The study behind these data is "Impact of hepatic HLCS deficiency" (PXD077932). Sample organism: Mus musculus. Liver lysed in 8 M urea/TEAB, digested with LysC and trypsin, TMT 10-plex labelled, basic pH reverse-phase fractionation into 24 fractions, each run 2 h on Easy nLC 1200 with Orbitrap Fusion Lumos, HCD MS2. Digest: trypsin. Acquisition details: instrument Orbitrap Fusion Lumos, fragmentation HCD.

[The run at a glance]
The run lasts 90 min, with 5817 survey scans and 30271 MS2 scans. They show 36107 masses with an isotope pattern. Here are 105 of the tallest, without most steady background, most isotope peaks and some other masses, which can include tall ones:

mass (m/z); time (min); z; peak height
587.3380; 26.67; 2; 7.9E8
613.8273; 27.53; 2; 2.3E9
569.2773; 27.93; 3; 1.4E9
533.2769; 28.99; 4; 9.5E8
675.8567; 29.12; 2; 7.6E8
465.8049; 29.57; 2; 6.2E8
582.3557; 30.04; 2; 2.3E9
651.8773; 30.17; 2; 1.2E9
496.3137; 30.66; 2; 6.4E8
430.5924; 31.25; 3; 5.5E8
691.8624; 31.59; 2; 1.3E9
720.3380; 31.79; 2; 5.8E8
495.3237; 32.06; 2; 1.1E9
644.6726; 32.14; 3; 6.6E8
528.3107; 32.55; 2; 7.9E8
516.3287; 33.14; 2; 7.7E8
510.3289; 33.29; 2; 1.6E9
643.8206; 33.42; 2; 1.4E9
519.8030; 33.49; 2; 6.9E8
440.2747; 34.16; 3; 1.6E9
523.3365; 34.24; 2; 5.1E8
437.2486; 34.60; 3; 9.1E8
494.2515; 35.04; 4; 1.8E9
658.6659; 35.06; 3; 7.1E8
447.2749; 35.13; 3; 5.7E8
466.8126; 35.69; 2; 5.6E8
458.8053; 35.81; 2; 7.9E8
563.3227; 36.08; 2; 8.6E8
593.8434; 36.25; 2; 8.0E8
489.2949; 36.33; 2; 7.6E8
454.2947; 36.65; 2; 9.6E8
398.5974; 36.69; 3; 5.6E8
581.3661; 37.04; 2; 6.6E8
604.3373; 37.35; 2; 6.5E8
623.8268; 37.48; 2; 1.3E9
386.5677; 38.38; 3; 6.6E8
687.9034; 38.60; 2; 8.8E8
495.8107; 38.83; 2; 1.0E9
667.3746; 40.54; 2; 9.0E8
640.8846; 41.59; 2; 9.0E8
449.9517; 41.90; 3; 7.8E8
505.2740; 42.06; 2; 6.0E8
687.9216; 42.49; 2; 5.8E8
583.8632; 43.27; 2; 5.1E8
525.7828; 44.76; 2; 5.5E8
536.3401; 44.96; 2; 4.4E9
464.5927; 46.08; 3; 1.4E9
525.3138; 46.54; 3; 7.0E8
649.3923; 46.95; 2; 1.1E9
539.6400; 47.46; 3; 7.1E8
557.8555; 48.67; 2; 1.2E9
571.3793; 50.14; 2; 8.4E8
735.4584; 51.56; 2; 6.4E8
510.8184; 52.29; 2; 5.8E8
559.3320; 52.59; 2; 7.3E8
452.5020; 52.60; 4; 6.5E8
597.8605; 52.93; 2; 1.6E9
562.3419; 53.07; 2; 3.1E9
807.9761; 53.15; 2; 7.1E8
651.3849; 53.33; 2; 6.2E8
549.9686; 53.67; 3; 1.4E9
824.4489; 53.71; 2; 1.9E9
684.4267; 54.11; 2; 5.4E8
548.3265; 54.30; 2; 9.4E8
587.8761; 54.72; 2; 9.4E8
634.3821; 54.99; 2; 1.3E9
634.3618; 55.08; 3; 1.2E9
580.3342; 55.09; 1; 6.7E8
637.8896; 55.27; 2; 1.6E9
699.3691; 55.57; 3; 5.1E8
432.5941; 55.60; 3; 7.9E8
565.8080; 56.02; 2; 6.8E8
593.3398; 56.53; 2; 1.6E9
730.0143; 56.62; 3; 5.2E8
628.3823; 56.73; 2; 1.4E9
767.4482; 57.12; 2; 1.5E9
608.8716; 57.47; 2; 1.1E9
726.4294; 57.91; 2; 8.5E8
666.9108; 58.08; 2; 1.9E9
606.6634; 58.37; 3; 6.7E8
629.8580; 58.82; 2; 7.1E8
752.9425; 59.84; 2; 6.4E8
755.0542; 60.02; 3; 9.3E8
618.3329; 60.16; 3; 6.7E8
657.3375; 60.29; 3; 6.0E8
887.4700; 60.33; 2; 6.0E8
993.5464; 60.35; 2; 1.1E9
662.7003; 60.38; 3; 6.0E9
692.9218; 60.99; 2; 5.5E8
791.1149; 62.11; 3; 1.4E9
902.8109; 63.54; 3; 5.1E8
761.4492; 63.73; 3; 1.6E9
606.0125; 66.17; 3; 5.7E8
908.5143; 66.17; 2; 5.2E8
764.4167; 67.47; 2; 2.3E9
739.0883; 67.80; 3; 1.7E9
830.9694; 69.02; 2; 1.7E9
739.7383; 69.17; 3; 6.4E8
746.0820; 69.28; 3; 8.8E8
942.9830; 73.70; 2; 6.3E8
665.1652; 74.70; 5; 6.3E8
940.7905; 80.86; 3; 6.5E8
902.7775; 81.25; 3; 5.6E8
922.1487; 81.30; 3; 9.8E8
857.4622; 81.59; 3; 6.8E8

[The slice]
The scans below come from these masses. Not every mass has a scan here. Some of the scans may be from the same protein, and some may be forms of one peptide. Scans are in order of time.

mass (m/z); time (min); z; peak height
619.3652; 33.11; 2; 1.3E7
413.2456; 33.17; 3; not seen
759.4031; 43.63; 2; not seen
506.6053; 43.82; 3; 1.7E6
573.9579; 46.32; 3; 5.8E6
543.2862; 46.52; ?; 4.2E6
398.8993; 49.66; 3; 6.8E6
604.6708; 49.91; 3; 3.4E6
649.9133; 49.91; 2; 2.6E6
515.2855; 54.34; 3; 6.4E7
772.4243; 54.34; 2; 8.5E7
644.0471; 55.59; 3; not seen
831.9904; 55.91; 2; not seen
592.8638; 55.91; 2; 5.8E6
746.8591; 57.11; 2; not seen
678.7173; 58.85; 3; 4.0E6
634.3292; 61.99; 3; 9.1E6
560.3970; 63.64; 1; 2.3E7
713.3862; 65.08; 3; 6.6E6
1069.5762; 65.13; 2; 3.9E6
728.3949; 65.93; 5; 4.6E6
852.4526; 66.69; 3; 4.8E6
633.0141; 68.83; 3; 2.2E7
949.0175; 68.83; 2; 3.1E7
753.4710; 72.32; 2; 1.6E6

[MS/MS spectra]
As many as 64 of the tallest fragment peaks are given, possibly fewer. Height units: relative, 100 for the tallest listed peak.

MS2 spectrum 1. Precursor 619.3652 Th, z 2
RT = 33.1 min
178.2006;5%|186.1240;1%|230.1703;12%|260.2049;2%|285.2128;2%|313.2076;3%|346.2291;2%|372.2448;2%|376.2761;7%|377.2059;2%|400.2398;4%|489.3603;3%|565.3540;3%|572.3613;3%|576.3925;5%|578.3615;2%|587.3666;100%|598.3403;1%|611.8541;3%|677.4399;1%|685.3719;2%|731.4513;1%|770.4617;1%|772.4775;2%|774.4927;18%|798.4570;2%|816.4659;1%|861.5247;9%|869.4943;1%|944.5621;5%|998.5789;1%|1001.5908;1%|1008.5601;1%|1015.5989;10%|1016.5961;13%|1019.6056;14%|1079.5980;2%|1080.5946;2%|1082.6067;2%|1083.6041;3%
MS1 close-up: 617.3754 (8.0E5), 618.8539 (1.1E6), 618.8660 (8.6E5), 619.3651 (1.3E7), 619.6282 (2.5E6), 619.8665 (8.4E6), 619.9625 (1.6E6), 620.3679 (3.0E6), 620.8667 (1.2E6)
Rank 1: [TMT6plex]-M[Oxidation]SPTSLK[TMT6plex]
Confidence: 99%
From: 3-hydroxyisobutyryl-CoA hydrolase, mitochondrial (Hibch, Q8QZS1)
What each peak is: 376.2761 -> y1 +K[TMT6plex] | 489.3603 -> y2 +L | 576.3925 -> y3 +S | 677.4399 -> y4 +T | 774.4927 -> y5 +P | 861.5247 -> y6 +S | 377.2059 -> b1 +[TMT6plex]-M[Oxidation] | 400.2398 -> b2-CH4SO | 598.3403 -> b4-CH4SO | 685.3719 -> b5-CH4SO | 798.4570 -> b6-CH4SO | 587.3666 -> p-CH4SO^2 | 230.1703 -> tag ion

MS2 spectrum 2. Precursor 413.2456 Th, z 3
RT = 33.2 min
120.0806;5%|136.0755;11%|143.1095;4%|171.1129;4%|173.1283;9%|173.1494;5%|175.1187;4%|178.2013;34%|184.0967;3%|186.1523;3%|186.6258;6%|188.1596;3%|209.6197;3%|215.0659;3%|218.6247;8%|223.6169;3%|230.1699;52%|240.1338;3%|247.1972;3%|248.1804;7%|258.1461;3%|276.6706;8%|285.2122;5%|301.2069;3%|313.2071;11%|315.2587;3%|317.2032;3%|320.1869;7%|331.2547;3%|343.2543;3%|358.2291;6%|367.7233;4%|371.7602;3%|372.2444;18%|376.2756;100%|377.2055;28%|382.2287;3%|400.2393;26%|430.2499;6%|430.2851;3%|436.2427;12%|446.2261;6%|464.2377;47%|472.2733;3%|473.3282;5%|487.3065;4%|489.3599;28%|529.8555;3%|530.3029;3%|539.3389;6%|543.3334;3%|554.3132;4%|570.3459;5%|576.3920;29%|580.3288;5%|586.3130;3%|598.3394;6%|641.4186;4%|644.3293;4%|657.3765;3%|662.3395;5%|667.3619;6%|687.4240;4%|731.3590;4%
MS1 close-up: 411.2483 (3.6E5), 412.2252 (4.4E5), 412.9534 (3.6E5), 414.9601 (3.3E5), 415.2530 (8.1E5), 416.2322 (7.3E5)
The same neutral mass as scan 1, in a different charge state and at about the same time. Shared peaks include that scan's b1, y1, y2 and y3.
Rank 1: [TMT6plex]-M[Oxidation]SPTSLK[TMT6plex]
Confidence: 98%
From: 3-hydroxyisobutyryl-CoA hydrolase, mitochondrial (Hibch, Q8QZS1)
What each peak is: 376.2756 -> y1 +K[TMT6plex] | 489.3599 -> y2 +L | 576.3920 -> y3 +S | 377.2055 -> b1 +[TMT6plex]-M[Oxidation] | 464.2377 -> b2 +S | 662.3395 -> b4 +PT | 400.2393 -> b2-CH4SO | 446.2261 -> b2-H2O | 598.3394 -> b4-CH4SO | 644.3293 -> b4-H2O | 731.3590 -> b5-H2O | 436.2427 -> a2 | 230.1699 -> tag ion

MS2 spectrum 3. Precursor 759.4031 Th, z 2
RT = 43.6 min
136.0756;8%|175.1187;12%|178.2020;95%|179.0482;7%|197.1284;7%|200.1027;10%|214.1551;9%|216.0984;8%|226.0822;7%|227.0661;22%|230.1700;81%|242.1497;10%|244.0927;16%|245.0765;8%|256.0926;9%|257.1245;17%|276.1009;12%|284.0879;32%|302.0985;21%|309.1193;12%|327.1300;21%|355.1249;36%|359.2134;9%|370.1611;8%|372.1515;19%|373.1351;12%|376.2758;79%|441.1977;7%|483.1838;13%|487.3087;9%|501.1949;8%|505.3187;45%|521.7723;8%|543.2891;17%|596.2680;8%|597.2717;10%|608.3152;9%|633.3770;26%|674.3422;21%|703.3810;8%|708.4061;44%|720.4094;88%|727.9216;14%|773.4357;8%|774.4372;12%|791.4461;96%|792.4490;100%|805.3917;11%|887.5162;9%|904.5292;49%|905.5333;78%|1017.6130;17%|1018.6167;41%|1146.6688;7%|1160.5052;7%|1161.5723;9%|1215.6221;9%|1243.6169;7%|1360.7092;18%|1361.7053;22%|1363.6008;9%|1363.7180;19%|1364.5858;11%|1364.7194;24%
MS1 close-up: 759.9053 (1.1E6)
Rank 1: EDGAQLLASQEK[TMT6plex]
Confidence: 99%
From: Large ribosomal subunit protein mL65 (Mrps30, Q9D0G0)
What each peak is: 376.2758 -> y1 +K[TMT6plex] | 505.3187 -> y2 +E | 633.3770 -> y3 +Q | 720.4094 -> y4 +S | 791.4461 -> y5 +A | 904.5292 -> y6 +L | 1017.6130 -> y7 +L | 245.0765 -> b2 +ED | 302.0985 -> b3 +G | 373.1351 -> b4 +A | 501.1949 -> b5 +Q | 487.3087 -> y2-H2O | 703.3810 -> y4-NH3 | 773.4357 -> y5-H2O | 227.0661 -> b2-H2O | 284.0879 -> b3-H2O | 355.1249 -> b4-H2O | 483.1838 -> b5-H2O | 596.2680 -> b6-H2O | 200.1027 -> internal-AQ | 214.1551 -> internal-QL-CO | 216.0984 -> internal-SQ | 242.1497 -> internal-QL | 244.0927 -> internal-DGA | 257.1245 -> internal-GAQ | 372.1515 -> internal-DGAQ | 230.1700 -> tag ion

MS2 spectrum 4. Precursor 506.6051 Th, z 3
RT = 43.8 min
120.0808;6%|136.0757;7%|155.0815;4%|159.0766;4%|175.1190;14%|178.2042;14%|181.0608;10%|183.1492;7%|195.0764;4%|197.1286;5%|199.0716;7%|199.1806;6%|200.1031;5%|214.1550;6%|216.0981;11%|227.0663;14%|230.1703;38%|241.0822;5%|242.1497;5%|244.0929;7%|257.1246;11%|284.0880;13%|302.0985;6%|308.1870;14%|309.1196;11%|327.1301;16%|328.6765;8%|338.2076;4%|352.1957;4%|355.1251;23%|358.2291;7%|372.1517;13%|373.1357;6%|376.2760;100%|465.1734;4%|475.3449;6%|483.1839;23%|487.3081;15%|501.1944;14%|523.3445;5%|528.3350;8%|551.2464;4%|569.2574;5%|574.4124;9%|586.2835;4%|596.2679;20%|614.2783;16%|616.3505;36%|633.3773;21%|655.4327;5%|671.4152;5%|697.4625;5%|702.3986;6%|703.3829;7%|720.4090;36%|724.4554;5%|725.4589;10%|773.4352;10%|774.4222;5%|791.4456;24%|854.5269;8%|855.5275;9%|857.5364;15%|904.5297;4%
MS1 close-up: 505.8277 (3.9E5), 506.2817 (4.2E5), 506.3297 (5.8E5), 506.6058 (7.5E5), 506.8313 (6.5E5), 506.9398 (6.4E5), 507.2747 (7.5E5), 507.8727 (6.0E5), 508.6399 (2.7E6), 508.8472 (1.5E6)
The same neutral mass as scan 3, at another charge and at about the same time. The peaks in common include scan 3's b3, b4, b5, y1, y3, y4, y5 and y6.
Rank 1: EDGAQLLASQEK[TMT6plex]
Confidence: 99%
From: Large ribosomal subunit protein mL65 (Mrps30, Q9D0G0)
What each peak is: 376.2760 -> y1 +K[TMT6plex] | 633.3773 -> y3 +QE | 720.4090 -> y4 +S | 791.4456 -> y5 +A | 904.5297 -> y6 +L | 302.0985 -> b3 +EDG | 373.1357 -> b4 +A | 501.1944 -> b5 +Q | 614.2783 -> b6 +L | 487.3081 -> y2-H2O | 616.3505 -> y3-NH3 | 308.1870 -> y3-H2O^2 | 702.3986 -> y4-H2O | 703.3829 -> y4-NH3 | 352.1957 -> y4-NH3^2 | 773.4352 -> y5-H2O | 774.4222 -> y5-NH3 | 227.0663 -> b2-H2O | 284.0880 -> b3-H2O | 355.1251 -> b4-H2O | 483.1839 -> b5-H2O | 596.2679 -> b6-H2O | 586.2835 -> a6 | 159.0766 -> internal-AS | 200.1031 -> internal-AQ | 214.1550 -> internal-QL-CO | 216.0981 -> internal-SQ | 242.1497 -> internal-QL | 244.0929 -> internal-DGA | 257.1246 -> internal-GAQ | 372.1517 -> internal-DGAQ | 230.1703 -> tag ion

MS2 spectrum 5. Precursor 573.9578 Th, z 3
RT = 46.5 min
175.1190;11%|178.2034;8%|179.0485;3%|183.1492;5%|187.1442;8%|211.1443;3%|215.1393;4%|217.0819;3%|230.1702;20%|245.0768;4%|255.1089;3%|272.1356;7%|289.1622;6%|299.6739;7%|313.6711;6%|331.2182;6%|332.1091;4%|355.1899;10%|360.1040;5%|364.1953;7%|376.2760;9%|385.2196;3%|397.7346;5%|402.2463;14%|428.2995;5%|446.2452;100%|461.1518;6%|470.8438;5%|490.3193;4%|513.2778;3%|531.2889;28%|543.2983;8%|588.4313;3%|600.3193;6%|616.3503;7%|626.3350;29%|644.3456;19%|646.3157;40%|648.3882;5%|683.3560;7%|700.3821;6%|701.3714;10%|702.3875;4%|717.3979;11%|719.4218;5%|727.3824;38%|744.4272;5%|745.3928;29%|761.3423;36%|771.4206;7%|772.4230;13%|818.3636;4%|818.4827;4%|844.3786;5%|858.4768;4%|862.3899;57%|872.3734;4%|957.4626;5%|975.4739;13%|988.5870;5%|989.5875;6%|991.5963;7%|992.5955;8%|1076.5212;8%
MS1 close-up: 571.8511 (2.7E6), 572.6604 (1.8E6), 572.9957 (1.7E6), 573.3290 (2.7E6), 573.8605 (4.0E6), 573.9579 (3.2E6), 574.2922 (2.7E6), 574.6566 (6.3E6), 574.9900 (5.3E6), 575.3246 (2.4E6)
Rank 1: [TMT6plex]-TDPTTLTDDEINR
Confidence: 99%
From: C-1-tetrahydrofolate synthase, cytoplasmic (Mthfd1, Q922D8)
What each peak is: 175.1190 -> y1 +R | 289.1622 -> y2 +N | 402.2463 -> y3 +I | 531.2889 -> y4 +E | 646.3157 -> y5 +D | 761.3423 -> y6 +D | 862.3899 -> y7 +T | 975.4739 -> y8 +L | 1076.5212 -> y9 +T | 331.2182 -> b1 +[TMT6plex]-T | 446.2452 -> b2 +D | 543.2983 -> b3 +P | 644.3456 -> b4 +T | 745.3928 -> b5 +T | 858.4768 -> b6 +L | 272.1356 -> y2-NH3 | 385.2196 -> y3-NH3 | 513.2778 -> y4-H2O | 844.3786 -> y7-H2O | 957.4626 -> y8-H2O | 626.3350 -> b4-H2O | 727.3824 -> b5-H2O | 616.3503 -> a4 | 717.3979 -> a5 | 187.1442 -> internal-TL-CO | 215.1393 -> internal-TL | 217.0819 -> internal-TD | 245.0768 -> internal-DE | 332.1091 -> internal-TDD | 360.1040 -> internal-DDE | 461.1518 -> internal-TDDE | 230.1702 -> tag ion

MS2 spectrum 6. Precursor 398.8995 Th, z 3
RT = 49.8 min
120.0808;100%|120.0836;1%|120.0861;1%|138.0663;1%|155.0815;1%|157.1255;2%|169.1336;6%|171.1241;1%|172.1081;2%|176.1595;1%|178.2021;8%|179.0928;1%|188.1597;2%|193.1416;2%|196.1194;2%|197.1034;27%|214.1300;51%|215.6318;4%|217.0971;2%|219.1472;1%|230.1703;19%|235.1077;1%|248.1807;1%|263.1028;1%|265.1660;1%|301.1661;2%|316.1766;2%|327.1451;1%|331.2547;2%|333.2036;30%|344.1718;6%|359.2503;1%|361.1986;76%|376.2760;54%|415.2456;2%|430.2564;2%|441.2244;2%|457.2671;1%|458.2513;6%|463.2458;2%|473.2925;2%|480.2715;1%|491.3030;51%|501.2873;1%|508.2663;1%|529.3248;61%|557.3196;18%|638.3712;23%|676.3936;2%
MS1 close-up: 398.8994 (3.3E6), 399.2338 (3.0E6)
Rank 1: GRFPVFDK[TMT6plex]
Confidence: 99%
From: Cytochrome P450 2C37 (Cyp2c37, P56654)
What each peak is: 376.2760 -> y1 +K[TMT6plex] | 491.3030 -> y2 +D | 638.3712 -> y3 +F | 214.1300 -> b2 +GR | 361.1986 -> b3 +F | 458.2513 -> b4 +P | 557.3196 -> b5 +V | 359.2503 -> y1-NH3 | 473.2925 -> y2-H2O | 196.1194 -> b2-H2O | 197.1034 -> b2-NH3 | 344.1718 -> b3-NH3 | 441.2244 -> b4-NH3 | 333.2036 -> a3 | 430.2564 -> a4 | 529.3248 -> a5 | 235.1077 -> internal-FD-CO | 263.1028 -> internal-FD | 120.0808 -> immonium F | 230.1703 -> tag ion

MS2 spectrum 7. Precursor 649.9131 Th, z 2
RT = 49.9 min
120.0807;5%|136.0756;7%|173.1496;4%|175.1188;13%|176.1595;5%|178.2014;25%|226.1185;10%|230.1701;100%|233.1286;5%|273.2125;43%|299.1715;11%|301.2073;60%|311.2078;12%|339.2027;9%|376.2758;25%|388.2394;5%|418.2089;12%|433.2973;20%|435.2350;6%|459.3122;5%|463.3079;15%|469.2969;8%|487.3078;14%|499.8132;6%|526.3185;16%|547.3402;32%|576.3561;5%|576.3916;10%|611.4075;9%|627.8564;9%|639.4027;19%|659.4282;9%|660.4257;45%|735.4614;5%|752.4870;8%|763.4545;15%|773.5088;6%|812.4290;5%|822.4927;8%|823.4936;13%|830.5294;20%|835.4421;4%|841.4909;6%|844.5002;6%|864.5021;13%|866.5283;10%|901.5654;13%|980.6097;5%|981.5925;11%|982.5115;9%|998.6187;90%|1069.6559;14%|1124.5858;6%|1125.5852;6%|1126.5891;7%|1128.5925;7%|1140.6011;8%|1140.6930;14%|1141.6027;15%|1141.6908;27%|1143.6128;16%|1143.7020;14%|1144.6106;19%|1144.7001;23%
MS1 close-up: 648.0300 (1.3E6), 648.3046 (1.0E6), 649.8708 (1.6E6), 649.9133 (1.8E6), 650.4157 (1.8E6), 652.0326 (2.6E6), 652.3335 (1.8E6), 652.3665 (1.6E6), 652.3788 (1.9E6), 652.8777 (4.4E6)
Rank 1: [TMT6plex]-APAGILNGK[TMT6plex]
Confidence: 99%
From: C-1-tetrahydrofolate synthase, cytoplasmic (Mthfd1, Q922D8)
What each peak is: 376.2758 -> y1 +K[TMT6plex] | 433.2973 -> y2 +G | 547.3402 -> y3 +N | 660.4257 -> y4 +L | 773.5088 -> y5 +I | 830.5294 -> y6 +G | 901.5654 -> y7 +A | 998.6187 -> y8 +P | 499.8132 -> y8^2 | 301.2073 -> b1 +[TMT6plex]-A | 469.2969 -> b3 +PA | 526.3185 -> b4 +G | 639.4027 -> b5 +I | 752.4870 -> b6 +L | 866.5283 -> b7 +N | 981.5925 -> y8-NH3 | 273.2125 -> a1 | 611.4075 -> a5 | 226.1185 -> internal-PAG | 339.2027 -> internal-PAGI | 230.1701 -> tag ion
Probably mixed in: [TMT6plex]-GTVYLTPYR (2+), giving 175.1188 -> y1 | 388.2394 -> b2 | 435.2350 -> y3 | 487.3078 -> b3 | 763.4545 -> b5 | 812.4290 -> y6 | 864.5021 -> b6

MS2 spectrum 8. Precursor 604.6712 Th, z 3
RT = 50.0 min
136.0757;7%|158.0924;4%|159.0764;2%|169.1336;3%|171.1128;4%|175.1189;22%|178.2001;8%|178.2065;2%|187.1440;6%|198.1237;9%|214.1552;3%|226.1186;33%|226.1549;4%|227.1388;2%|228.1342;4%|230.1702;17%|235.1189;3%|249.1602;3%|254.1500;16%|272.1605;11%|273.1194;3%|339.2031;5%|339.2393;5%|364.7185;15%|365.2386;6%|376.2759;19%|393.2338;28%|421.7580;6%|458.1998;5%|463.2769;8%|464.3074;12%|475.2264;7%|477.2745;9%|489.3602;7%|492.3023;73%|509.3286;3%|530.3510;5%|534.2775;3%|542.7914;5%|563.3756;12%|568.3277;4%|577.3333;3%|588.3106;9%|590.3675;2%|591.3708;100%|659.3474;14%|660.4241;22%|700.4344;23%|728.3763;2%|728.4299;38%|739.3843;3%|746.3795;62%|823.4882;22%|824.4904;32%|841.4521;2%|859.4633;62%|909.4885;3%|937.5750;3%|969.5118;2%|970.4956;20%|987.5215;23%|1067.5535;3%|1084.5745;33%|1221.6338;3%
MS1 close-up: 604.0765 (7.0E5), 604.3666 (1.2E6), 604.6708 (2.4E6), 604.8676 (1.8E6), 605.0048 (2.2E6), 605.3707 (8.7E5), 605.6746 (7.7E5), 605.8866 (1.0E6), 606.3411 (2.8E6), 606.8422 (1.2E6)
Rank 1: [TMT6plex]-YVVHPQISALNADR
Confidence: 99%
From: Large ribosomal subunit protein mL65 (Mrps30, Q9D0G0)
What each peak is: 175.1189 -> y1 +R | 475.2264 -> y4 +NAD | 588.3106 -> y5 +L | 659.3474 -> y6 +A | 746.3795 -> y7 +S | 859.4633 -> y8 +I | 987.5215 -> y9 +Q | 1084.5745 -> y10 +P | 542.7914 -> y10^2 | 1221.6338 -> y11 +H | 393.2338 -> b1 +[TMT6plex]-Y | 492.3023 -> b2 +V | 591.3708 -> b3 +V | 728.4299 -> b4 +H | 364.7185 -> b4^2 | 477.2745 -> b6^2 +PQ | 577.3333 -> b8^2 +IS | 158.0924 -> y1-NH3 | 273.1194 -> y2-NH3 | 458.1998 -> y4-NH3 | 728.3763 -> y7-H2O | 841.4521 -> y8-H2O | 969.5118 -> y9-H2O | 970.4956 -> y9-NH3 | 1067.5535 -> y10-NH3 | 534.2775 -> y10-NH3^2 | 568.3277 -> b8-H2O^2 | 365.2386 -> a1 | 464.3074 -> a2 | 563.3756 -> a3 | 700.4344 -> a4 | 159.0764 -> internal-SA | 198.1237 -> internal-PQ-CO | 226.1186 -> internal-PQ | 228.1342 -> internal-LN | 235.1189 -> internal-HP | 254.1500 -> internal-ISA-H2O | 272.1605 -> internal-ISA | 339.2031 -> internal-PQI | 136.0757 -> immonium Y | 230.1702 -> tag ion

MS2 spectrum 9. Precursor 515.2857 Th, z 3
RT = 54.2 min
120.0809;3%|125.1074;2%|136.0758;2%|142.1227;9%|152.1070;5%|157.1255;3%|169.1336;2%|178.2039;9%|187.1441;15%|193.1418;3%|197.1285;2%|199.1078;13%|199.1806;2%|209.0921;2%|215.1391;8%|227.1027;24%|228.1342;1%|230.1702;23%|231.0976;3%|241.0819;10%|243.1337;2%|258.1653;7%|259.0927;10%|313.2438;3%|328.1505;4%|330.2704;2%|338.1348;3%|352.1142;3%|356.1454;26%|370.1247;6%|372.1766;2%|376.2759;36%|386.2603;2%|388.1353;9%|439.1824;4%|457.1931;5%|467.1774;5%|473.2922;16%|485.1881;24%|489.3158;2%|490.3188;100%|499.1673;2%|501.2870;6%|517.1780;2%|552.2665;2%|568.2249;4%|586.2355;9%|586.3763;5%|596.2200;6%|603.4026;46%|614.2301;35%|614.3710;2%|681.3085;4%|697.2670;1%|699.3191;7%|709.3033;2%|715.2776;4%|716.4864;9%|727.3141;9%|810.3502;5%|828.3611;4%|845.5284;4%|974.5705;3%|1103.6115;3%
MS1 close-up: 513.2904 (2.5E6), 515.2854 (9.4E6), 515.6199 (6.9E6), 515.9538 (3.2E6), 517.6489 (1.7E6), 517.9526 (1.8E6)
Rank 1: LTPEEEEILNK[TMT6plex]
Confidence: 99%
From: Small ribosomal subunit protein eS8 (Rps8, P62242)
What each peak is: 376.2759 -> y1 +K[TMT6plex] | 490.3188 -> y2 +N | 603.4026 -> y3 +L | 716.4864 -> y4 +I | 845.5284 -> y5 +E | 974.5705 -> y6 +E | 1103.6115 -> y7 +E | 215.1391 -> b2 +LT | 699.3191 -> b6 | 828.3611 -> b7 +E | 473.2922 -> y2-NH3 | 586.3763 -> y3-NH3 | 197.1285 -> b2-H2O | 552.2665 -> b5-H2O | 681.3085 -> b6-H2O | 810.3502 -> b7-H2O | 187.1441 -> a2 | 199.1078 -> internal-TP | 209.0921 -> internal-PE-H2O | 227.1027 -> internal-PE | 228.1342 -> internal-LN | 231.0976 -> internal-EE-CO | 241.0819 -> internal-EE-H2O | 243.1337 -> internal-EI | 259.0927 -> internal-EE | 328.1505 -> internal-TPE | 338.1348 -> internal-PEE-H2O | 356.1454 -> internal-PEE | 370.1247 -> internal-EEE-H2O | 372.1766 -> internal-EEI | 388.1353 -> internal-EEE | 457.1931 -> internal-TPEE | 485.1881 -> internal-PEEE | 517.1780 -> internal-EEEE | 614.2301 -> internal-PEEEE | 727.3141 -> internal-PEEEEI | 230.1702 -> tag ion

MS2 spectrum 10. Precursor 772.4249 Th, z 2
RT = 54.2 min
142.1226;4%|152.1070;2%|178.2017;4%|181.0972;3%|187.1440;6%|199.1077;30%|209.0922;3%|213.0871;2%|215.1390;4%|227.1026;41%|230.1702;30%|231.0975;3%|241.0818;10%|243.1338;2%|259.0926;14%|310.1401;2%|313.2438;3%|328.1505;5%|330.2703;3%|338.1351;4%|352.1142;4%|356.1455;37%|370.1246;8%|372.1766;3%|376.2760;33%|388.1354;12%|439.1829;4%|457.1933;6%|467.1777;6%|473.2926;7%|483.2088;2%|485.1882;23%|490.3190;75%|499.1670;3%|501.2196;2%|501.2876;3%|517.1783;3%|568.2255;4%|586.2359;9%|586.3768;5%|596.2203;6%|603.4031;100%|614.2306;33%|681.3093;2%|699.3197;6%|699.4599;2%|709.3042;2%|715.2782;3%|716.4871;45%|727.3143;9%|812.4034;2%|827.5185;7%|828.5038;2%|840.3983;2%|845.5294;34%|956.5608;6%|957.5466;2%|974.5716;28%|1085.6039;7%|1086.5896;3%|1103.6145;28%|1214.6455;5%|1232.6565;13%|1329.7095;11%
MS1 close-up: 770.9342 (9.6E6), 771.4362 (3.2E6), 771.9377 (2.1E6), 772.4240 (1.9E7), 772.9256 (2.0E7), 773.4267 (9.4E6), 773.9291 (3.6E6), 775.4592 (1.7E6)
Same neutral mass as scan 9, at another charge and at about the same time. Recurring here: scan 9's b6, y1, y2, y3, y4, y5, y6 and y7.
Rank 1: LTPEEEEILNK[TMT6plex]
Confidence: 99%
From: Small ribosomal subunit protein eS8 (Rps8, P62242)
What each peak is: 376.2760 -> y1 +K[TMT6plex] | 490.3190 -> y2 +N | 603.4031 -> y3 +L | 716.4871 -> y4 +I | 845.5294 -> y5 +E | 974.5716 -> y6 +E | 1103.6145 -> y7 +E | 1232.6565 -> y8 +E | 1329.7095 -> y9 +P | 215.1390 -> b2 +LT | 699.3197 -> b6 | 473.2926 -> y2-NH3 | 586.3768 -> y3-NH3 | 699.4599 -> y4-NH3 | 827.5185 -> y5-H2O | 828.5038 -> y5-NH3 | 956.5608 -> y6-H2O | 957.5466 -> y6-NH3 | 1085.6039 -> y7-H2O | 1086.5896 -> y7-NH3 | 1214.6455 -> y8-H2O | 681.3093 -> b6-H2O | 187.1440 -> a2 | 181.0972 -> internal-TP-H2O | 199.1077 -> internal-TP | 209.0922 -> internal-PE-H2O | 227.1026 -> internal-PE | 231.0975 -> internal-EE-CO | 241.0818 -> internal-EE-H2O | 243.1338 -> internal-EI | 259.0926 -> internal-EE | 310.1401 -> internal-TPE-H2O | 328.1505 -> internal-TPE | 338.1351 -> internal-PEE-H2O | 356.1455 -> internal-PEE | 370.1246 -> internal-EEE-H2O | 372.1766 -> internal-EEI | 388.1354 -> internal-EEE | 457.1933 -> internal-TPEE | 485.1882 -> internal-PEEE | 501.2196 -> internal-EEEI | 517.1783 -> internal-EEEE | 614.2306 -> internal-PEEEE | 727.3143 -> internal-PEEEEI | 230.1702 -> tag ion

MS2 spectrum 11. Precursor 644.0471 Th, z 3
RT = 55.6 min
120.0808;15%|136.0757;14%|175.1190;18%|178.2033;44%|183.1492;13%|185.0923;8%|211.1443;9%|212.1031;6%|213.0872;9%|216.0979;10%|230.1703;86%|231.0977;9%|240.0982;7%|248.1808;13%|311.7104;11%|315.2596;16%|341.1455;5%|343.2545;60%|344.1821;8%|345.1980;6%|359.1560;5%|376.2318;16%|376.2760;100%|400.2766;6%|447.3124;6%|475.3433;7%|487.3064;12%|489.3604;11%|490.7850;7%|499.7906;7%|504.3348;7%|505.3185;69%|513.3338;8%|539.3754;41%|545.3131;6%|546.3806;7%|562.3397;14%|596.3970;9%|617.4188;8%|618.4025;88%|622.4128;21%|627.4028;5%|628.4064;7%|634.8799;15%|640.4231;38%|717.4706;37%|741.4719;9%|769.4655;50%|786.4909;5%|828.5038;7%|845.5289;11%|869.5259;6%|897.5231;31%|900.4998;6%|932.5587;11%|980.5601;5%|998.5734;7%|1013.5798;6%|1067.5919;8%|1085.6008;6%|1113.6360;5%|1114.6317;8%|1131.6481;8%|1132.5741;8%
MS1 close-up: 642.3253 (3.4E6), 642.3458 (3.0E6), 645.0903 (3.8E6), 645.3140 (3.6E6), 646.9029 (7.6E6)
Rank 1: [TMT6plex]-IPVTEQTSQVIEK[TMT6plex]
Confidence: 99%
From: Endoplasmic reticulum junction formation protein lunapark (Lnpk, Q7TQ95)
What each peak is: 376.2760 -> y1 +K[TMT6plex] | 505.3185 -> y2 +E | 618.4025 -> y3 +I | 717.4706 -> y4 +V | 845.5289 -> y5 +Q | 932.5587 -> y6 +S | 343.2545 -> b1 +[TMT6plex]-I | 539.3754 -> b3 +PV | 640.4231 -> b4 +T | 769.4655 -> b5 +E | 897.5231 -> b6 +Q | 998.5734 -> b7 +T | 1085.6008 -> b8 +S | 487.3064 -> y2-H2O | 828.5038 -> y5-NH3 | 622.4128 -> b4-H2O | 980.5601 -> b7-H2O | 1067.5919 -> b8-H2O | 315.2596 -> a1 | 741.4719 -> a5 | 869.5259 -> a6 | 213.0872 -> internal-TE-H2O | 216.0979 -> internal-SQ | 231.0977 -> internal-TE | 341.1455 -> internal-TEQ-H2O | 359.1560 -> internal-TEQ | 230.1703 -> tag ion

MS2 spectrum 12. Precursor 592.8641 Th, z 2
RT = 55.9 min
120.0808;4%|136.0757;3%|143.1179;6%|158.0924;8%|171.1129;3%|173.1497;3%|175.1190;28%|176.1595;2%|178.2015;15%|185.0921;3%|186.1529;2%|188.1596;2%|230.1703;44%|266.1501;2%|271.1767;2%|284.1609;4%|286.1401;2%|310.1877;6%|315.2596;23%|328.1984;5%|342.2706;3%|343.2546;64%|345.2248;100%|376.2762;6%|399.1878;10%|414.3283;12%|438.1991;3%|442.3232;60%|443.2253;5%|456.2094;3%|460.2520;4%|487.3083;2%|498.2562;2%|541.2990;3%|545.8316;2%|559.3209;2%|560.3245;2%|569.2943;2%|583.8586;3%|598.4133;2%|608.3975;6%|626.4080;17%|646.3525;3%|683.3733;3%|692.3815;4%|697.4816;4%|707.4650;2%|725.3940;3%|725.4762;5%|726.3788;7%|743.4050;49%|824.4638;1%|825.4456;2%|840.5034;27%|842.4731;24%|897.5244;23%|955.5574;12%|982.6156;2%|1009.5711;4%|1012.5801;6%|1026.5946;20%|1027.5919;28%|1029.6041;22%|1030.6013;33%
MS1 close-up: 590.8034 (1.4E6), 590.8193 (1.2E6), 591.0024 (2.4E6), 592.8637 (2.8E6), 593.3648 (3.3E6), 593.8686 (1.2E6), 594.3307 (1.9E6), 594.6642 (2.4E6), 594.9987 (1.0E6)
Rank 1: [TMT6plex]-LVPSVN[Deamidated]GIR
Confidence: 99%
From: C-1-tetrahydrofolate synthase, cytoplasmic (Mthfd1, Q922D8)
What each peak is: 175.1190 -> y1 +R | 345.2248 -> y3 +GI | 460.2520 -> y4 +N[Deamidated] | 559.3209 -> y5 +V | 646.3525 -> y6 +S | 743.4050 -> y7 +P | 842.4731 -> y8 +V | 343.2546 -> b1 +[TMT6plex]-L | 442.3232 -> b2 +V | 626.4080 -> b4 +PS | 725.4762 -> b5 +V | 840.5034 -> b6 +N[Deamidated] | 897.5244 -> b7 +G | 158.0924 -> y1-NH3 | 271.1767 -> y2-NH3 | 328.1984 -> y3-NH3 | 443.2253 -> y4-NH3 | 725.3940 -> y7-H2O | 726.3788 -> y7-NH3 | 824.4638 -> y8-H2O | 825.4456 -> y8-NH3 | 608.3975 -> b4-H2O | 707.4650 -> b5-H2O | 315.2596 -> a1 | 414.3283 -> a2 | 598.4133 -> a4 | 697.4816 -> a5 | 583.8586 -> p-H2O^2 | 143.1179 -> internal-GI-CO | 171.1129 -> internal-GI | 185.0921 -> internal-PS | 266.1501 -> internal-VPS-H2O | 284.1609 -> internal-VPS | 286.1401 -> internal-N[Deamidated]GI | 399.1878 -> internal-PSVN[Deamidated] | 456.2094 -> internal-PSVN[Deamidated]G | 569.2943 -> internal-PSVN[Deamidated]GI | 230.1703 -> tag ion

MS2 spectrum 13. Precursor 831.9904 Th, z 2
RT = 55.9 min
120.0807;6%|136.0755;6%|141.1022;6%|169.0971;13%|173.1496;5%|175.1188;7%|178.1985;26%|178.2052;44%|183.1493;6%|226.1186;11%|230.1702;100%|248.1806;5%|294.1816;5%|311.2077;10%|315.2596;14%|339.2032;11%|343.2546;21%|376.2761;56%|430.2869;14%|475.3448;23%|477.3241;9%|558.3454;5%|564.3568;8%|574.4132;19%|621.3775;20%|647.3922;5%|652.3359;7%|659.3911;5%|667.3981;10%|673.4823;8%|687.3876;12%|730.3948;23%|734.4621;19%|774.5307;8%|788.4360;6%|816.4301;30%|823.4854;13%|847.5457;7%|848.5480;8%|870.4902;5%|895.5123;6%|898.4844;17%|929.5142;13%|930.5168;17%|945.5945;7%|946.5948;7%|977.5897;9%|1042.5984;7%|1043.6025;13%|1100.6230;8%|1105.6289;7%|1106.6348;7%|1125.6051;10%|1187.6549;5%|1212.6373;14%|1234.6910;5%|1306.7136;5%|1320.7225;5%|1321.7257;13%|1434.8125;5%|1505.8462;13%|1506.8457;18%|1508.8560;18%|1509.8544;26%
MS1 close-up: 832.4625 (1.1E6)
Rank 1: [TMT6plex]-LSQEEILGSTK[TMT6plex]
Confidence: 99%
From: Kinesin light chain 4 (Klc4, Q9DBS5)
What each peak is: 376.2761 -> y1 +K[TMT6plex] | 477.3241 -> y2 +T | 564.3568 -> y3 +S | 621.3775 -> y4 +G | 734.4621 -> y5 +L | 847.5457 -> y6 +I | 1105.6289 -> y8 +EE | 1320.7225 -> y10 +SQ | 343.2546 -> b1 +[TMT6plex]-L | 430.2869 -> b2 +S | 558.3454 -> b3 +Q | 687.3876 -> b4 +E | 816.4301 -> b5 +E | 929.5142 -> b6 +I | 1042.5984 -> b7 +L | 315.2596 -> a1 | 659.3911 -> a4 | 788.4360 -> a5 | 230.1702 -> tag ion | 1106.6348 -> y8 isotope
Probably mixed in: [TMT6plex]-LGQSDPAPLQHQVDIYQK[TMT6plex] (3+), giving 667.3981 -> y3 | 730.3948 -> b5 | 895.5123 -> y5 | 898.4844 -> b7

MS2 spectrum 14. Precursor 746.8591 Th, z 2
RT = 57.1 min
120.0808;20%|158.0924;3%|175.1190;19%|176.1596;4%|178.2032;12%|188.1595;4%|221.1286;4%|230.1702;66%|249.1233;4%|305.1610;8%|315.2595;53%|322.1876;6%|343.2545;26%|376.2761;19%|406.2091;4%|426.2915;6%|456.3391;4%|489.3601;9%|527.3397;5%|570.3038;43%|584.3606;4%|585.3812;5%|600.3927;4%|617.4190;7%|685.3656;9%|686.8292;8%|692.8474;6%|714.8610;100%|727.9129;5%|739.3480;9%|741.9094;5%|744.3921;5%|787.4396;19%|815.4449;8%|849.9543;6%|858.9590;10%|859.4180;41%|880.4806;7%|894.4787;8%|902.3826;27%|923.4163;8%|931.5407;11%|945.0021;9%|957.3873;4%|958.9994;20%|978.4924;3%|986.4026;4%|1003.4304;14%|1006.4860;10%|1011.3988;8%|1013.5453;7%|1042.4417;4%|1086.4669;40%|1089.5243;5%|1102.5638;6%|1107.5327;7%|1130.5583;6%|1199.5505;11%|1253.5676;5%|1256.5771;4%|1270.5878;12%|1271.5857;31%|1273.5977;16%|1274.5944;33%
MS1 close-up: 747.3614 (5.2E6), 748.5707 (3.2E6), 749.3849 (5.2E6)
Rank 1: [TMT6plex]-LM[Oxidation]TGC[Carbamidomethyl]DFTFR
Confidence: 50%
Also possible: [TMT6plex]-IM[Oxidation]TGC[Carbamidomethyl]DFTFR (50%)
Leucine and isoleucine cannot be told apart here.
From: Sulfotransferase 1A1 (Sult1a1, P52840)
What each peak is for the leading candidate: 175.1190 -> y1 +R | 322.1876 -> y2 +F | 570.3038 -> y4 +FT | 902.3826 -> y7 +GC[Carbamidomethyl]D | 1003.4304 -> y8 +T | 343.2545 -> b1 +[TMT6plex]-L | 923.4163 -> b6 | 158.0924 -> y1-NH3 | 305.1610 -> y2-NH3 | 406.2091 -> y3-NH3 | 986.4026 -> y8-NH3 | 1086.4669 -> y9-CH4SO | 426.2915 -> b2-CH4SO | 527.3397 -> b3-CH4SO | 584.3606 -> b4-CH4SO | 744.3921 -> b5-CH4SO | 859.4180 -> b6-CH4SO | 1006.4860 -> b7-CH4SO | 1107.5327 -> b8-CH4SO | 315.2595 -> a1 | 714.8610 -> p-CH4SO^2 | 120.0808 -> immonium F | 230.1702 -> tag ion
Probably mixed in: [TMT6plex]-LLESDSRPQNLFSAEHGQEQLK[TMT6plex] (4+), giving 376.2761 -> y1 | 456.3391 -> b2 | 489.3601 -> y2 | 585.3812 -> b3 | 617.4190 -> y3 | 787.4396 -> b5 | 931.5407 -> y6

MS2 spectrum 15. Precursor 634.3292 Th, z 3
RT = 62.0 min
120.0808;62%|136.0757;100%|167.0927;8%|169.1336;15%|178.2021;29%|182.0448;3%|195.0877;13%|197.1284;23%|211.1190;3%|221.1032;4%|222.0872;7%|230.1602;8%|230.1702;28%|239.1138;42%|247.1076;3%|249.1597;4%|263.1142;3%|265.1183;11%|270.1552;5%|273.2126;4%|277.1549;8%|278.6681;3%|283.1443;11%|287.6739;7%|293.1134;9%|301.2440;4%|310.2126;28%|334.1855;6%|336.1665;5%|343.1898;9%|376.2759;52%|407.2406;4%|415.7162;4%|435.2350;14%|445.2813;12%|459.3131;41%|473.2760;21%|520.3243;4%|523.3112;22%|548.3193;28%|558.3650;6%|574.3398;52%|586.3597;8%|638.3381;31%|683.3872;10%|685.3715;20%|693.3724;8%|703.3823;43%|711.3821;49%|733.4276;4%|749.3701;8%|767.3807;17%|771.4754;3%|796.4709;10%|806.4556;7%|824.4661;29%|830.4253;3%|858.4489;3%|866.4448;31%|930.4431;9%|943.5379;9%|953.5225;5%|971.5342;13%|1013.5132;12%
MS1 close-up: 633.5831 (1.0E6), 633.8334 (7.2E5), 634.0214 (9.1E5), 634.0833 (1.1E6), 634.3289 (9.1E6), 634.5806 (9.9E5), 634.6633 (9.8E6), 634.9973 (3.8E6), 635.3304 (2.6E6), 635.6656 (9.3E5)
Rank 1: THPVLYLFYEDM[Oxidation]K[TMT6plex]
Confidence: 99%
From: Sulfotransferase 1A1 (Sult1a1, P52840)
What each peak is: 376.2759 -> y1 +K[TMT6plex] | 523.3112 -> y2 +M[Oxidation] | 638.3381 -> y3 +D | 767.3807 -> y4 +E | 930.4431 -> y5 +Y | 239.1138 -> b2 +TH | 336.1665 -> b3 +P | 435.2350 -> b4 +V | 548.3193 -> b5 +L | 711.3821 -> b6 +Y | 824.4661 -> b7 +L | 971.5342 -> b8 +F | 459.3131 -> y2-CH4SO | 574.3398 -> y3-CH4SO | 703.3823 -> y4-CH4SO | 749.3701 -> y4-H2O | 866.4448 -> y5-CH4SO | 1013.5132 -> y6-CH4SO | 221.1032 -> b2-H2O | 693.3724 -> b6-H2O | 806.4556 -> b7-H2O | 953.5225 -> b8-H2O | 211.1190 -> a2 | 407.2406 -> a4 | 520.3243 -> a5 | 683.3872 -> a6 | 796.4709 -> a7 | 943.5379 -> a8 | 169.1336 -> internal-PV-CO | 197.1284 -> internal-PV | 249.1597 -> internal-LY-CO | 265.1183 -> internal-YE-CO | 277.1549 -> internal-LY | 293.1134 -> internal-YE | 310.2126 -> internal-PVL | 334.1855 -> internal-HPV | 473.2760 -> internal-PVLY | 586.3597 -> internal-PVLYL | 733.4276 -> internal-PVLYLF | 120.0808 -> immonium F | 136.0757 -> immonium Y | 230.1702 -> tag ion

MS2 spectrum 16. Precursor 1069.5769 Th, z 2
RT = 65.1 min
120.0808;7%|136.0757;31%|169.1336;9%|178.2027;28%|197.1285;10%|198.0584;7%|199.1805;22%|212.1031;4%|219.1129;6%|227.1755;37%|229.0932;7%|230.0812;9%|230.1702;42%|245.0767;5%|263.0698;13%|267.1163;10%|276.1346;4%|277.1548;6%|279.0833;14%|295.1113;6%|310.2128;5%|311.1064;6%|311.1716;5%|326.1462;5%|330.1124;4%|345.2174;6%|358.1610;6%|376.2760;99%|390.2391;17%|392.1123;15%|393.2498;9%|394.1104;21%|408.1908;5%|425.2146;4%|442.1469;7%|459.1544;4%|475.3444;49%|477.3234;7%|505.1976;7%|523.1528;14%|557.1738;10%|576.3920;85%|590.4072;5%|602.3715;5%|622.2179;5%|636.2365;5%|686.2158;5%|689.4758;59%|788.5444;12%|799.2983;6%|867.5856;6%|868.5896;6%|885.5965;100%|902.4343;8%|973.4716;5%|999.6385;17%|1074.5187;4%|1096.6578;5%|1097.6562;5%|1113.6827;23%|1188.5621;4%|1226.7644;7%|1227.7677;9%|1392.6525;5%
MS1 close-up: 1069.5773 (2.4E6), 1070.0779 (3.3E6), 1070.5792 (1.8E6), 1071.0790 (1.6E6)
Rank 1: ILYMM[Oxidation]DEINNPVLTVK[TMT6plex]
Confidence: 65%
Also possible: ILYM[Oxidation]MDEINNPVLTVK[TMT6plex] (30%)
Localization is not certain.
From: Cytochrome c oxidase subunit 2 (Mtco2, P00405)
What each peak is for the leading candidate: 376.2760 -> y1 +K[TMT6plex] | 475.3444 -> y2 +V | 576.3920 -> y3 +T | 689.4758 -> y4 +L | 788.5444 -> y5 +V | 885.5965 -> y6 +P | 999.6385 -> y7 +N | 1113.6827 -> y8 +N | 1226.7644 -> y9 +I | 227.1755 -> b2 +IL | 390.2391 -> b3 +Y | 867.5856 -> y6-H2O | 1096.6578 -> y8-NH3 | 199.1805 -> a2 | 169.1336 -> internal-PV-CO | 197.1285 -> internal-PV | 212.1031 -> internal-NP | 229.0932 -> internal-NN | 245.0767 -> internal-DE | 263.0698 -> internal-M[Oxidation]D | 267.1163 -> internal-YM-CO | 277.1548 -> internal-LY | 279.0833 -> internal-MM[Oxidation] | 295.1113 -> internal-YM | 310.2128 -> internal-PVL | 311.1716 -> internal-NPV | 326.1462 -> internal-NNP | 358.1610 -> internal-DEI | 392.1123 -> internal-M[Oxidation]DE | 394.1104 -> internal-MM[Oxidation]D | 425.2146 -> internal-NNPV | 442.1469 -> internal-YMM[Oxidation] | 505.1976 -> internal-M[Oxidation]DEI | 523.1528 -> internal-MM[Oxidation]DE | 557.1738 -> internal-YMM[Oxidation]D | 136.0757 -> immonium Y | 230.1702 -> tag ion | 868.5896 -> y6-H2O isotope | 1097.6562 -> y8-NH3 isotope | 1227.7677 -> y9 isotope

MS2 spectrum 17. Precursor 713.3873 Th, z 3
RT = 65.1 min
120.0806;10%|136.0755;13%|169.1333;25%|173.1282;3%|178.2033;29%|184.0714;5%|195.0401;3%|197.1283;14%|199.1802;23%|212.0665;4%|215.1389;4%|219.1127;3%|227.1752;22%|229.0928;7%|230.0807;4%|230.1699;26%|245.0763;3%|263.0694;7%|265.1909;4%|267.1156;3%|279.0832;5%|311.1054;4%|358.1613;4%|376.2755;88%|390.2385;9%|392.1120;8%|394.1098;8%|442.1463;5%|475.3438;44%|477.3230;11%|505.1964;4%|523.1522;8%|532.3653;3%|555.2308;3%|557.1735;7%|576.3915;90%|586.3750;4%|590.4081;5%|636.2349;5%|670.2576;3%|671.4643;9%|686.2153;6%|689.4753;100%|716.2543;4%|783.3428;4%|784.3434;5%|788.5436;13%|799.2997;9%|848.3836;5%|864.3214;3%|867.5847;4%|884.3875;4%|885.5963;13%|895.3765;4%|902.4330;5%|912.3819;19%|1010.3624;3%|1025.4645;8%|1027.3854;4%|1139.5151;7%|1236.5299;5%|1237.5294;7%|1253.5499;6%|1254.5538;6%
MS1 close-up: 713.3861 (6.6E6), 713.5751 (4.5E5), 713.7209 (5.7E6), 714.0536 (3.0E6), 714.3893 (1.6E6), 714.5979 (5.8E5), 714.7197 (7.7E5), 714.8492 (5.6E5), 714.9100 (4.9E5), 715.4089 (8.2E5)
Rank 1: ILYMM[Oxidation]DEINNPVLTVK[TMT6plex]
Confidence: 55%
Also possible: ILYM[Oxidation]MDEINNPVLTVK[TMT6plex] (40%)
Localization is not certain.
From: Cytochrome c oxidase subunit 2 (Mtco2, P00405)
What each peak is for the leading candidate: 376.2755 -> y1 +K[TMT6plex] | 475.3438 -> y2 +V | 576.3915 -> y3 +T | 689.4753 -> y4 +L | 788.5436 -> y5 +V | 885.5963 -> y6 +P | 227.1752 -> b2 +IL | 390.2385 -> b3 +Y | 783.3428 -> b6 +MM[Oxidation]D | 912.3819 -> b7 +E | 1025.4645 -> b8 +I | 1139.5151 -> b9 +N | 1253.5499 -> b10 +N | 671.4643 -> y4-H2O | 867.5847 -> y6-H2O | 848.3836 -> b7-CH4SO | 1236.5299 -> b10-NH3 | 199.1802 -> a2 | 884.3875 -> a7 | 169.1333 -> internal-PV-CO | 197.1283 -> internal-PV | 215.1389 -> internal-LT | 229.0928 -> internal-NN | 245.0763 -> internal-DE | 263.0694 -> internal-M[Oxidation]D | 279.0832 -> internal-MM[Oxidation] | 358.1613 -> internal-DEI | 392.1120 -> internal-M[Oxidation]DE | 394.1098 -> internal-MM[Oxidation]D | 442.1463 -> internal-YMM[Oxidation] | 505.1964 -> internal-M[Oxidation]DEI | 523.1522 -> internal-MM[Oxidation]DE | 555.2308 -> internal-LYMM[Oxidation] | 557.1735 -> internal-YMM[Oxidation]D | 136.0755 -> immonium Y | 230.1699 -> tag ion | 1237.5294 -> b10-NH3 isotope | 1254.5538 -> b10 isotope

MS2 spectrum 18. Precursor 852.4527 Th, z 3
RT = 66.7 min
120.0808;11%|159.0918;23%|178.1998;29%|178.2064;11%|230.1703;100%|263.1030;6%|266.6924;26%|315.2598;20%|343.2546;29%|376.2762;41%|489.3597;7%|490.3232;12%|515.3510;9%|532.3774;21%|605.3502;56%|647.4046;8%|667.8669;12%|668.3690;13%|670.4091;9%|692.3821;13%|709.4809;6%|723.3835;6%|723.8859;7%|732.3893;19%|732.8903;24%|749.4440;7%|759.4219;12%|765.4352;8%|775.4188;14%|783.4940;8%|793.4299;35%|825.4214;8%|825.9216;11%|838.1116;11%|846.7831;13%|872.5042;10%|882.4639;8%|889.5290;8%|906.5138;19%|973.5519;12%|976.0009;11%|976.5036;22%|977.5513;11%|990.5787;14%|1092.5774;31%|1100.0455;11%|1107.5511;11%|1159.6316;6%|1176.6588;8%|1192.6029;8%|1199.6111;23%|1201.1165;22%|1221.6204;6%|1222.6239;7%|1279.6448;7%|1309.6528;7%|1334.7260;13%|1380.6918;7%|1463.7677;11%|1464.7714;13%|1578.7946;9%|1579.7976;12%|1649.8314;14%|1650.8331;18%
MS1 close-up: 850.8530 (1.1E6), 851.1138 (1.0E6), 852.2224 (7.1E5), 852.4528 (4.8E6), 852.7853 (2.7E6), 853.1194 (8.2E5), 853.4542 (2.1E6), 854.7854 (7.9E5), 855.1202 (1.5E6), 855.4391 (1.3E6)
Rank 1: [TMT6plex]-LFDSTIADEGTWTLEDRK[TMT6plex]
Confidence: 99%
From: NudC domain-containing protein 2 (Nudcd2, Q9CQ48)
What each peak is: 376.2762 -> y1 +K[TMT6plex] | 532.3774 -> y2 +R | 266.6924 -> y2^2 | 647.4046 -> y3 +D | 889.5290 -> y5 +LE | 990.5787 -> y6 +T | 1176.6588 -> y7 +W | 1334.7260 -> y9 +GT | 667.8669 -> y9^2 | 1463.7677 -> y10 +E | 732.3893 -> y10^2 | 1578.7946 -> y11 +D | 1649.8314 -> y12 +A | 825.4214 -> y12^2 | 976.0009 -> y15^2 +STI | 343.2546 -> b1 +[TMT6plex]-L | 490.3232 -> b2 +F | 605.3502 -> b3 +D | 692.3821 -> b4 +S | 793.4299 -> b5 +T | 906.5138 -> b6 +I | 977.5513 -> b7 +A | 1092.5774 -> b8 +D | 1221.6204 -> b9 +E | 515.3510 -> y2-NH3 | 759.4219 -> y4-NH3 | 872.5042 -> y5-NH3 | 973.5519 -> y6-NH3 | 1159.6316 -> y7-NH3 | 723.3835 -> y10-H2O^2 | 775.4188 -> b5-H2O | 315.2598 -> a1 | 765.4352 -> a5 | 846.7831 -> p-NH3^3 | 263.1030 -> internal-FD | 120.0808 -> immonium F | 159.0918 -> immonium W | 230.1703 -> tag ion | 668.3690 -> y9^2 isotope | 723.8859 -> y10-H2O^2 isotope | 732.8903 -> y10^2 isotope | 825.9216 -> y12^2 isotope | 976.5036 -> y15^2 isotope | 1222.6239 -> b9 isotope | 1464.7714 -> y10 isotope | 1579.7976 -> y11 isotope | 1650.8331 -> y12 isotope

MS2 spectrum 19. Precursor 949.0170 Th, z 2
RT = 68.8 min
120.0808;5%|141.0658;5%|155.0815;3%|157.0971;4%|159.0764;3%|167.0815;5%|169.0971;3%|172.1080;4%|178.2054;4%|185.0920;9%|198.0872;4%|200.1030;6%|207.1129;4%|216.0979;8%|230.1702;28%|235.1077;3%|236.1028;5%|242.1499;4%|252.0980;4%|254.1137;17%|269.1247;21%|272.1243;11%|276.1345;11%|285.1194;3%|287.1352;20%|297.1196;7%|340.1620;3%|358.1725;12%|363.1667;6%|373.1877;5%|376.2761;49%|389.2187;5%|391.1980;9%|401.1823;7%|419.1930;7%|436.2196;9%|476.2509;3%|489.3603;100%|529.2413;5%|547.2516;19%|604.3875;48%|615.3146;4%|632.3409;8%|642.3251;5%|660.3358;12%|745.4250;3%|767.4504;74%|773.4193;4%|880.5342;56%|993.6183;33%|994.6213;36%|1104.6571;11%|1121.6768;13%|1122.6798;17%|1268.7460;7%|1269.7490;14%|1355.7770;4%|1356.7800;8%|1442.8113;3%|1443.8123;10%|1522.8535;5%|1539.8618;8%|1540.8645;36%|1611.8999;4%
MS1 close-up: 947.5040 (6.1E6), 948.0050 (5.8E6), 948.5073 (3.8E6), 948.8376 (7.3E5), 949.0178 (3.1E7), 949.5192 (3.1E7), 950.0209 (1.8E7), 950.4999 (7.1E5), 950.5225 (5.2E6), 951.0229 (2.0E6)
Rank 1: ASQAPSSFQLLYDLK[TMT6plex]
Confidence: 99%
From: C-1-tetrahydrofolate synthase, cytoplasmic (Mthfd1, Q922D8)
What each peak is: 376.2761 -> y1 +K[TMT6plex] | 489.3603 -> y2 +L | 604.3875 -> y3 +D | 767.4504 -> y4 +Y | 880.5342 -> y5 +L | 993.6183 -> y6 +L | 1121.6768 -> y7 +Q | 1268.7460 -> y8 +F | 1355.7770 -> y9 +S | 1442.8113 -> y10 +S | 1539.8618 -> y11 +P | 159.0764 -> b2 +AS | 287.1352 -> b3 +Q | 358.1725 -> b4 +A | 1104.6571 -> y7-NH3 | 141.0658 -> b2-H2O | 269.1247 -> b3-H2O | 340.1620 -> b4-H2O | 157.0971 -> internal-PS-CO | 167.0815 -> internal-PS-H2O | 169.0971 -> internal-AP | 172.1080 -> internal-QA-CO | 185.0920 -> internal-PS | 198.0872 -> internal-SQ-H2O | 200.1030 -> internal-QA | 207.1129 -> internal-SF-CO | 216.0979 -> internal-SQ | 235.1077 -> internal-SF | 242.1499 -> internal-QL | 254.1137 -> internal-PSS-H2O | 272.1243 -> internal-PSS | 276.1345 -> internal-FQ | 363.1667 -> internal-SFQ | 389.2187 -> internal-FQL | 419.1930 -> internal-PSSF | 476.2509 -> internal-SFQL | 547.2516 -> internal-PSSFQ | 660.3358 -> internal-PSSFQL | 120.0808 -> immonium F | 230.1702 -> tag ion | 994.6213 -> y6 isotope | 1122.6798 -> y7 isotope

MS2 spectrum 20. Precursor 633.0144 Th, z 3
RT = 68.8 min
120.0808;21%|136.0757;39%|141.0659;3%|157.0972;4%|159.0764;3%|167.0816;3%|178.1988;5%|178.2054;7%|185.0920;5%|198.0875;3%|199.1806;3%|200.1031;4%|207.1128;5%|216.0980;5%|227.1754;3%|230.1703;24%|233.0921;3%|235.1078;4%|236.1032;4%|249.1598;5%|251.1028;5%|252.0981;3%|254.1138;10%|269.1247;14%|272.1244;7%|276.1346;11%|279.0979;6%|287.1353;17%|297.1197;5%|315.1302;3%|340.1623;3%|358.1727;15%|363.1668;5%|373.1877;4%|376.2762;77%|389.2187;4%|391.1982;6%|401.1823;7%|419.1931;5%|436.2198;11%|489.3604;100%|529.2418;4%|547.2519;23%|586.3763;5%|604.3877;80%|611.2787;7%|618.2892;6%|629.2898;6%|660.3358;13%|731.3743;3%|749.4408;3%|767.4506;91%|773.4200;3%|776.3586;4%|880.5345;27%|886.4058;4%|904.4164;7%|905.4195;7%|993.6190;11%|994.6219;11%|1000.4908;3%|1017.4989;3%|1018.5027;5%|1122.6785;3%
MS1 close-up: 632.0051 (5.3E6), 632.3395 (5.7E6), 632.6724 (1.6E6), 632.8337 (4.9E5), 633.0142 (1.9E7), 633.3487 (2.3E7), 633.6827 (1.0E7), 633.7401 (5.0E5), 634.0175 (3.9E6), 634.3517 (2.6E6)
The same neutral mass as scan 19, at another charge and at about the same time. Recurring here: that scan's b3, b4, y1, y2, y3, y4, y5 and y6.
Rank 1: ASQAPSSFQLLYDLK[TMT6plex]
Confidence: 99%
From: C-1-tetrahydrofolate synthase, cytoplasmic (Mthfd1, Q922D8)
What each peak is: 376.2762 -> y1 +K[TMT6plex] | 489.3604 -> y2 +L | 604.3877 -> y3 +D | 767.4506 -> y4 +Y | 880.5345 -> y5 +L | 993.6190 -> y6 +L | 159.0764 -> b2 +AS | 287.1353 -> b3 +Q | 358.1727 -> b4 +A | 629.2898 -> b7 +PSS | 776.3586 -> b8 +F | 904.4164 -> b9 +Q | 1017.4989 -> b10 +L | 586.3763 -> y3-H2O | 749.4408 -> y4-H2O | 141.0659 -> b2-H2O | 269.1247 -> b3-H2O | 340.1623 -> b4-H2O | 611.2787 -> b7-H2O | 886.4058 -> b9-H2O | 157.0972 -> internal-PS-CO | 167.0816 -> internal-PS-H2O | 185.0920 -> internal-PS | 198.0875 -> internal-SQ-H2O | 199.1806 -> internal-LL-CO | 200.1031 -> internal-QA | 207.1128 -> internal-SF-CO | 216.0980 -> internal-SQ | 227.1754 -> internal-LL | 235.1078 -> internal-SF | 251.1028 -> internal-YD-CO | 254.1138 -> internal-PSS-H2O | 272.1244 -> internal-PSS | 276.1346 -> internal-FQ | 279.0979 -> internal-YD | 363.1668 -> internal-SFQ | 389.2187 -> internal-FQL | 419.1931 -> internal-PSSF | 547.2519 -> internal-PSSFQ | 660.3358 -> internal-PSSFQL | 120.0808 -> immonium F | 136.0757 -> immonium Y | 230.1703 -> tag ion | 905.4195 -> b9 isotope | 994.6219 -> y6 isotope

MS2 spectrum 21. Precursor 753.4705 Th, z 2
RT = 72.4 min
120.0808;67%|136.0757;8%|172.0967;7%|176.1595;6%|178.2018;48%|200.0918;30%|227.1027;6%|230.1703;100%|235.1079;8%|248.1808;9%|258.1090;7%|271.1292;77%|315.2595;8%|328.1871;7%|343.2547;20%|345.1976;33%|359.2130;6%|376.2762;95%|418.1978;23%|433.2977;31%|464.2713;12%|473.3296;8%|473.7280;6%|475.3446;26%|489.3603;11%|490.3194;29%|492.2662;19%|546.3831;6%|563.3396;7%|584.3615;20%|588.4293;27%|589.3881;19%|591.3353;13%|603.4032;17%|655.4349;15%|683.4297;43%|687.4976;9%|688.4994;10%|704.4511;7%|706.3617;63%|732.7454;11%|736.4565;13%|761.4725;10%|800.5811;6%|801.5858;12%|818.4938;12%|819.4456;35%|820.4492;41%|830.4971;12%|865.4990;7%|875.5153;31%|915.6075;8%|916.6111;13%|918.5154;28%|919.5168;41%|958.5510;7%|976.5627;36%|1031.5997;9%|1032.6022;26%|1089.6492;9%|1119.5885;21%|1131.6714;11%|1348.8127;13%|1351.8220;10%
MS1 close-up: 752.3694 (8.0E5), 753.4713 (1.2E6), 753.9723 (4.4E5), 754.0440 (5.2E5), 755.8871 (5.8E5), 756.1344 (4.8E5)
Rank 1: [TMT6plex]-DFVDLVLVK[TMT6plex]
Confidence: 99%
From: StAR-related lipid transfer protein 5 (Stard5, Q9EPQ7)
What each peak is: 376.2762 -> y1 +K[TMT6plex] | 475.3446 -> y2 +V | 588.4293 -> y3 +L | 687.4976 -> y4 +V | 800.5811 -> y5 +L | 915.6075 -> y6 +D | 345.1976 -> b1 +[TMT6plex]-D | 492.2662 -> b2 +F | 591.3353 -> b3 +V | 706.3617 -> b4 +D | 819.4456 -> b5 +L | 918.5154 -> b6 +V | 1031.5997 -> b7 +L | 464.2713 -> a2 | 563.3396 -> a3 | 328.1871 -> internal-VDL | 120.0808 -> immonium F | 230.1703 -> tag ion

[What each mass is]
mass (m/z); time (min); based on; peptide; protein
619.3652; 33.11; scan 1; [TMT6plex]-M[Oxidation]SPTSLK[TMT6plex]; Hibch
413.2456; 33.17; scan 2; [TMT6plex]-M[Oxidation]SPTSLK[TMT6plex]; Hibch
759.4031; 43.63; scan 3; EDGAQLLASQEK[TMT6plex]; Mrps30
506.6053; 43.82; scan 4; EDGAQLLASQEK[TMT6plex]; Mrps30
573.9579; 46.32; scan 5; [TMT6plex]-TDPTTLTDDEINR; Mthfd1
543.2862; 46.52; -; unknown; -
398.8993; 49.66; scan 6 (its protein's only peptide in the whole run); GRFPVFDK[TMT6plex]; Cyp2c37 (rests on one peptide)
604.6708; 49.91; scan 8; [TMT6plex]-YVVHPQISALNADR; Mrps30
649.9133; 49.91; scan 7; [TMT6plex]-APAGILNGK[TMT6plex]; Mthfd1
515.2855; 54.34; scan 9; LTPEEEEILNK[TMT6plex]; Rps8
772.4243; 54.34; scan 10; LTPEEEEILNK[TMT6plex]; Rps8
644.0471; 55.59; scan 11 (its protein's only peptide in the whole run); [TMT6plex]-IPVTEQTSQVIEK[TMT6plex]; Lnpk (rests on one peptide)
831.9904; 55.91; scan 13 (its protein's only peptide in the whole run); [TMT6plex]-LSQEEILGSTK[TMT6plex]; Klc4 (rests on one peptide)
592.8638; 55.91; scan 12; [TMT6plex]-LVPSVN[Deamidated]GIR; Mthfd1
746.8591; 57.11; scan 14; [TMT6plex]-LM[Oxidation]TGC[Carbamidomethyl]DFTFR (I or L uncertain); Sult1a1
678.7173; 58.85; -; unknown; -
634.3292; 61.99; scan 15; THPVLYLFYEDM[Oxidation]K[TMT6plex]; Sult1a1
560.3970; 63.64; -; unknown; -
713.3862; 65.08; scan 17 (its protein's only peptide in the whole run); ILYMM[Oxidation]DEINNPVLTVK[TMT6plex] (site uncertain); Mtco2 (rests on one peptide)
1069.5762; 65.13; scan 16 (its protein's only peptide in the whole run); ILYMM[Oxidation]DEINNPVLTVK[TMT6plex] (site uncertain); Mtco2 (rests on one peptide)
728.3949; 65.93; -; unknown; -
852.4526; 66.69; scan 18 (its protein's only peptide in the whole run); [TMT6plex]-LFDSTIADEGTWTLEDRK[TMT6plex]; Nudcd2 (rests on one peptide)
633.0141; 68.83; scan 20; ASQAPSSFQLLYDLK[TMT6plex]; Mthfd1
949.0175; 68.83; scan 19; ASQAPSSFQLLYDLK[TMT6plex]; Mthfd1
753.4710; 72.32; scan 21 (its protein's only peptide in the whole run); [TMT6plex]-DFVDLVLVK[TMT6plex]; Stard5 (rests on one peptide)

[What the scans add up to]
- Scans 3, 4 and 8: 2 peptides of Large ribosomal subunit protein mL65 (Mrps30, Q9D0G0). These scans cover residues 91-104 and 425-436 of its 442 residues.
- Scans 5, 7, 12, 19 and 20: 4 peptides of C-1-tetrahydrofolate synthase, cytoplasmic (Mthfd1, Q922D8). These scans cover residues 2-10, 479-487, 505-517 and 805-819 of its 935 residues.
- Scans 14 and 15: 2 peptides of Sulfotransferase 1A1 (Sult1a1, P52840). These scans cover residues 181-193 and 279-288 of its 291 residues.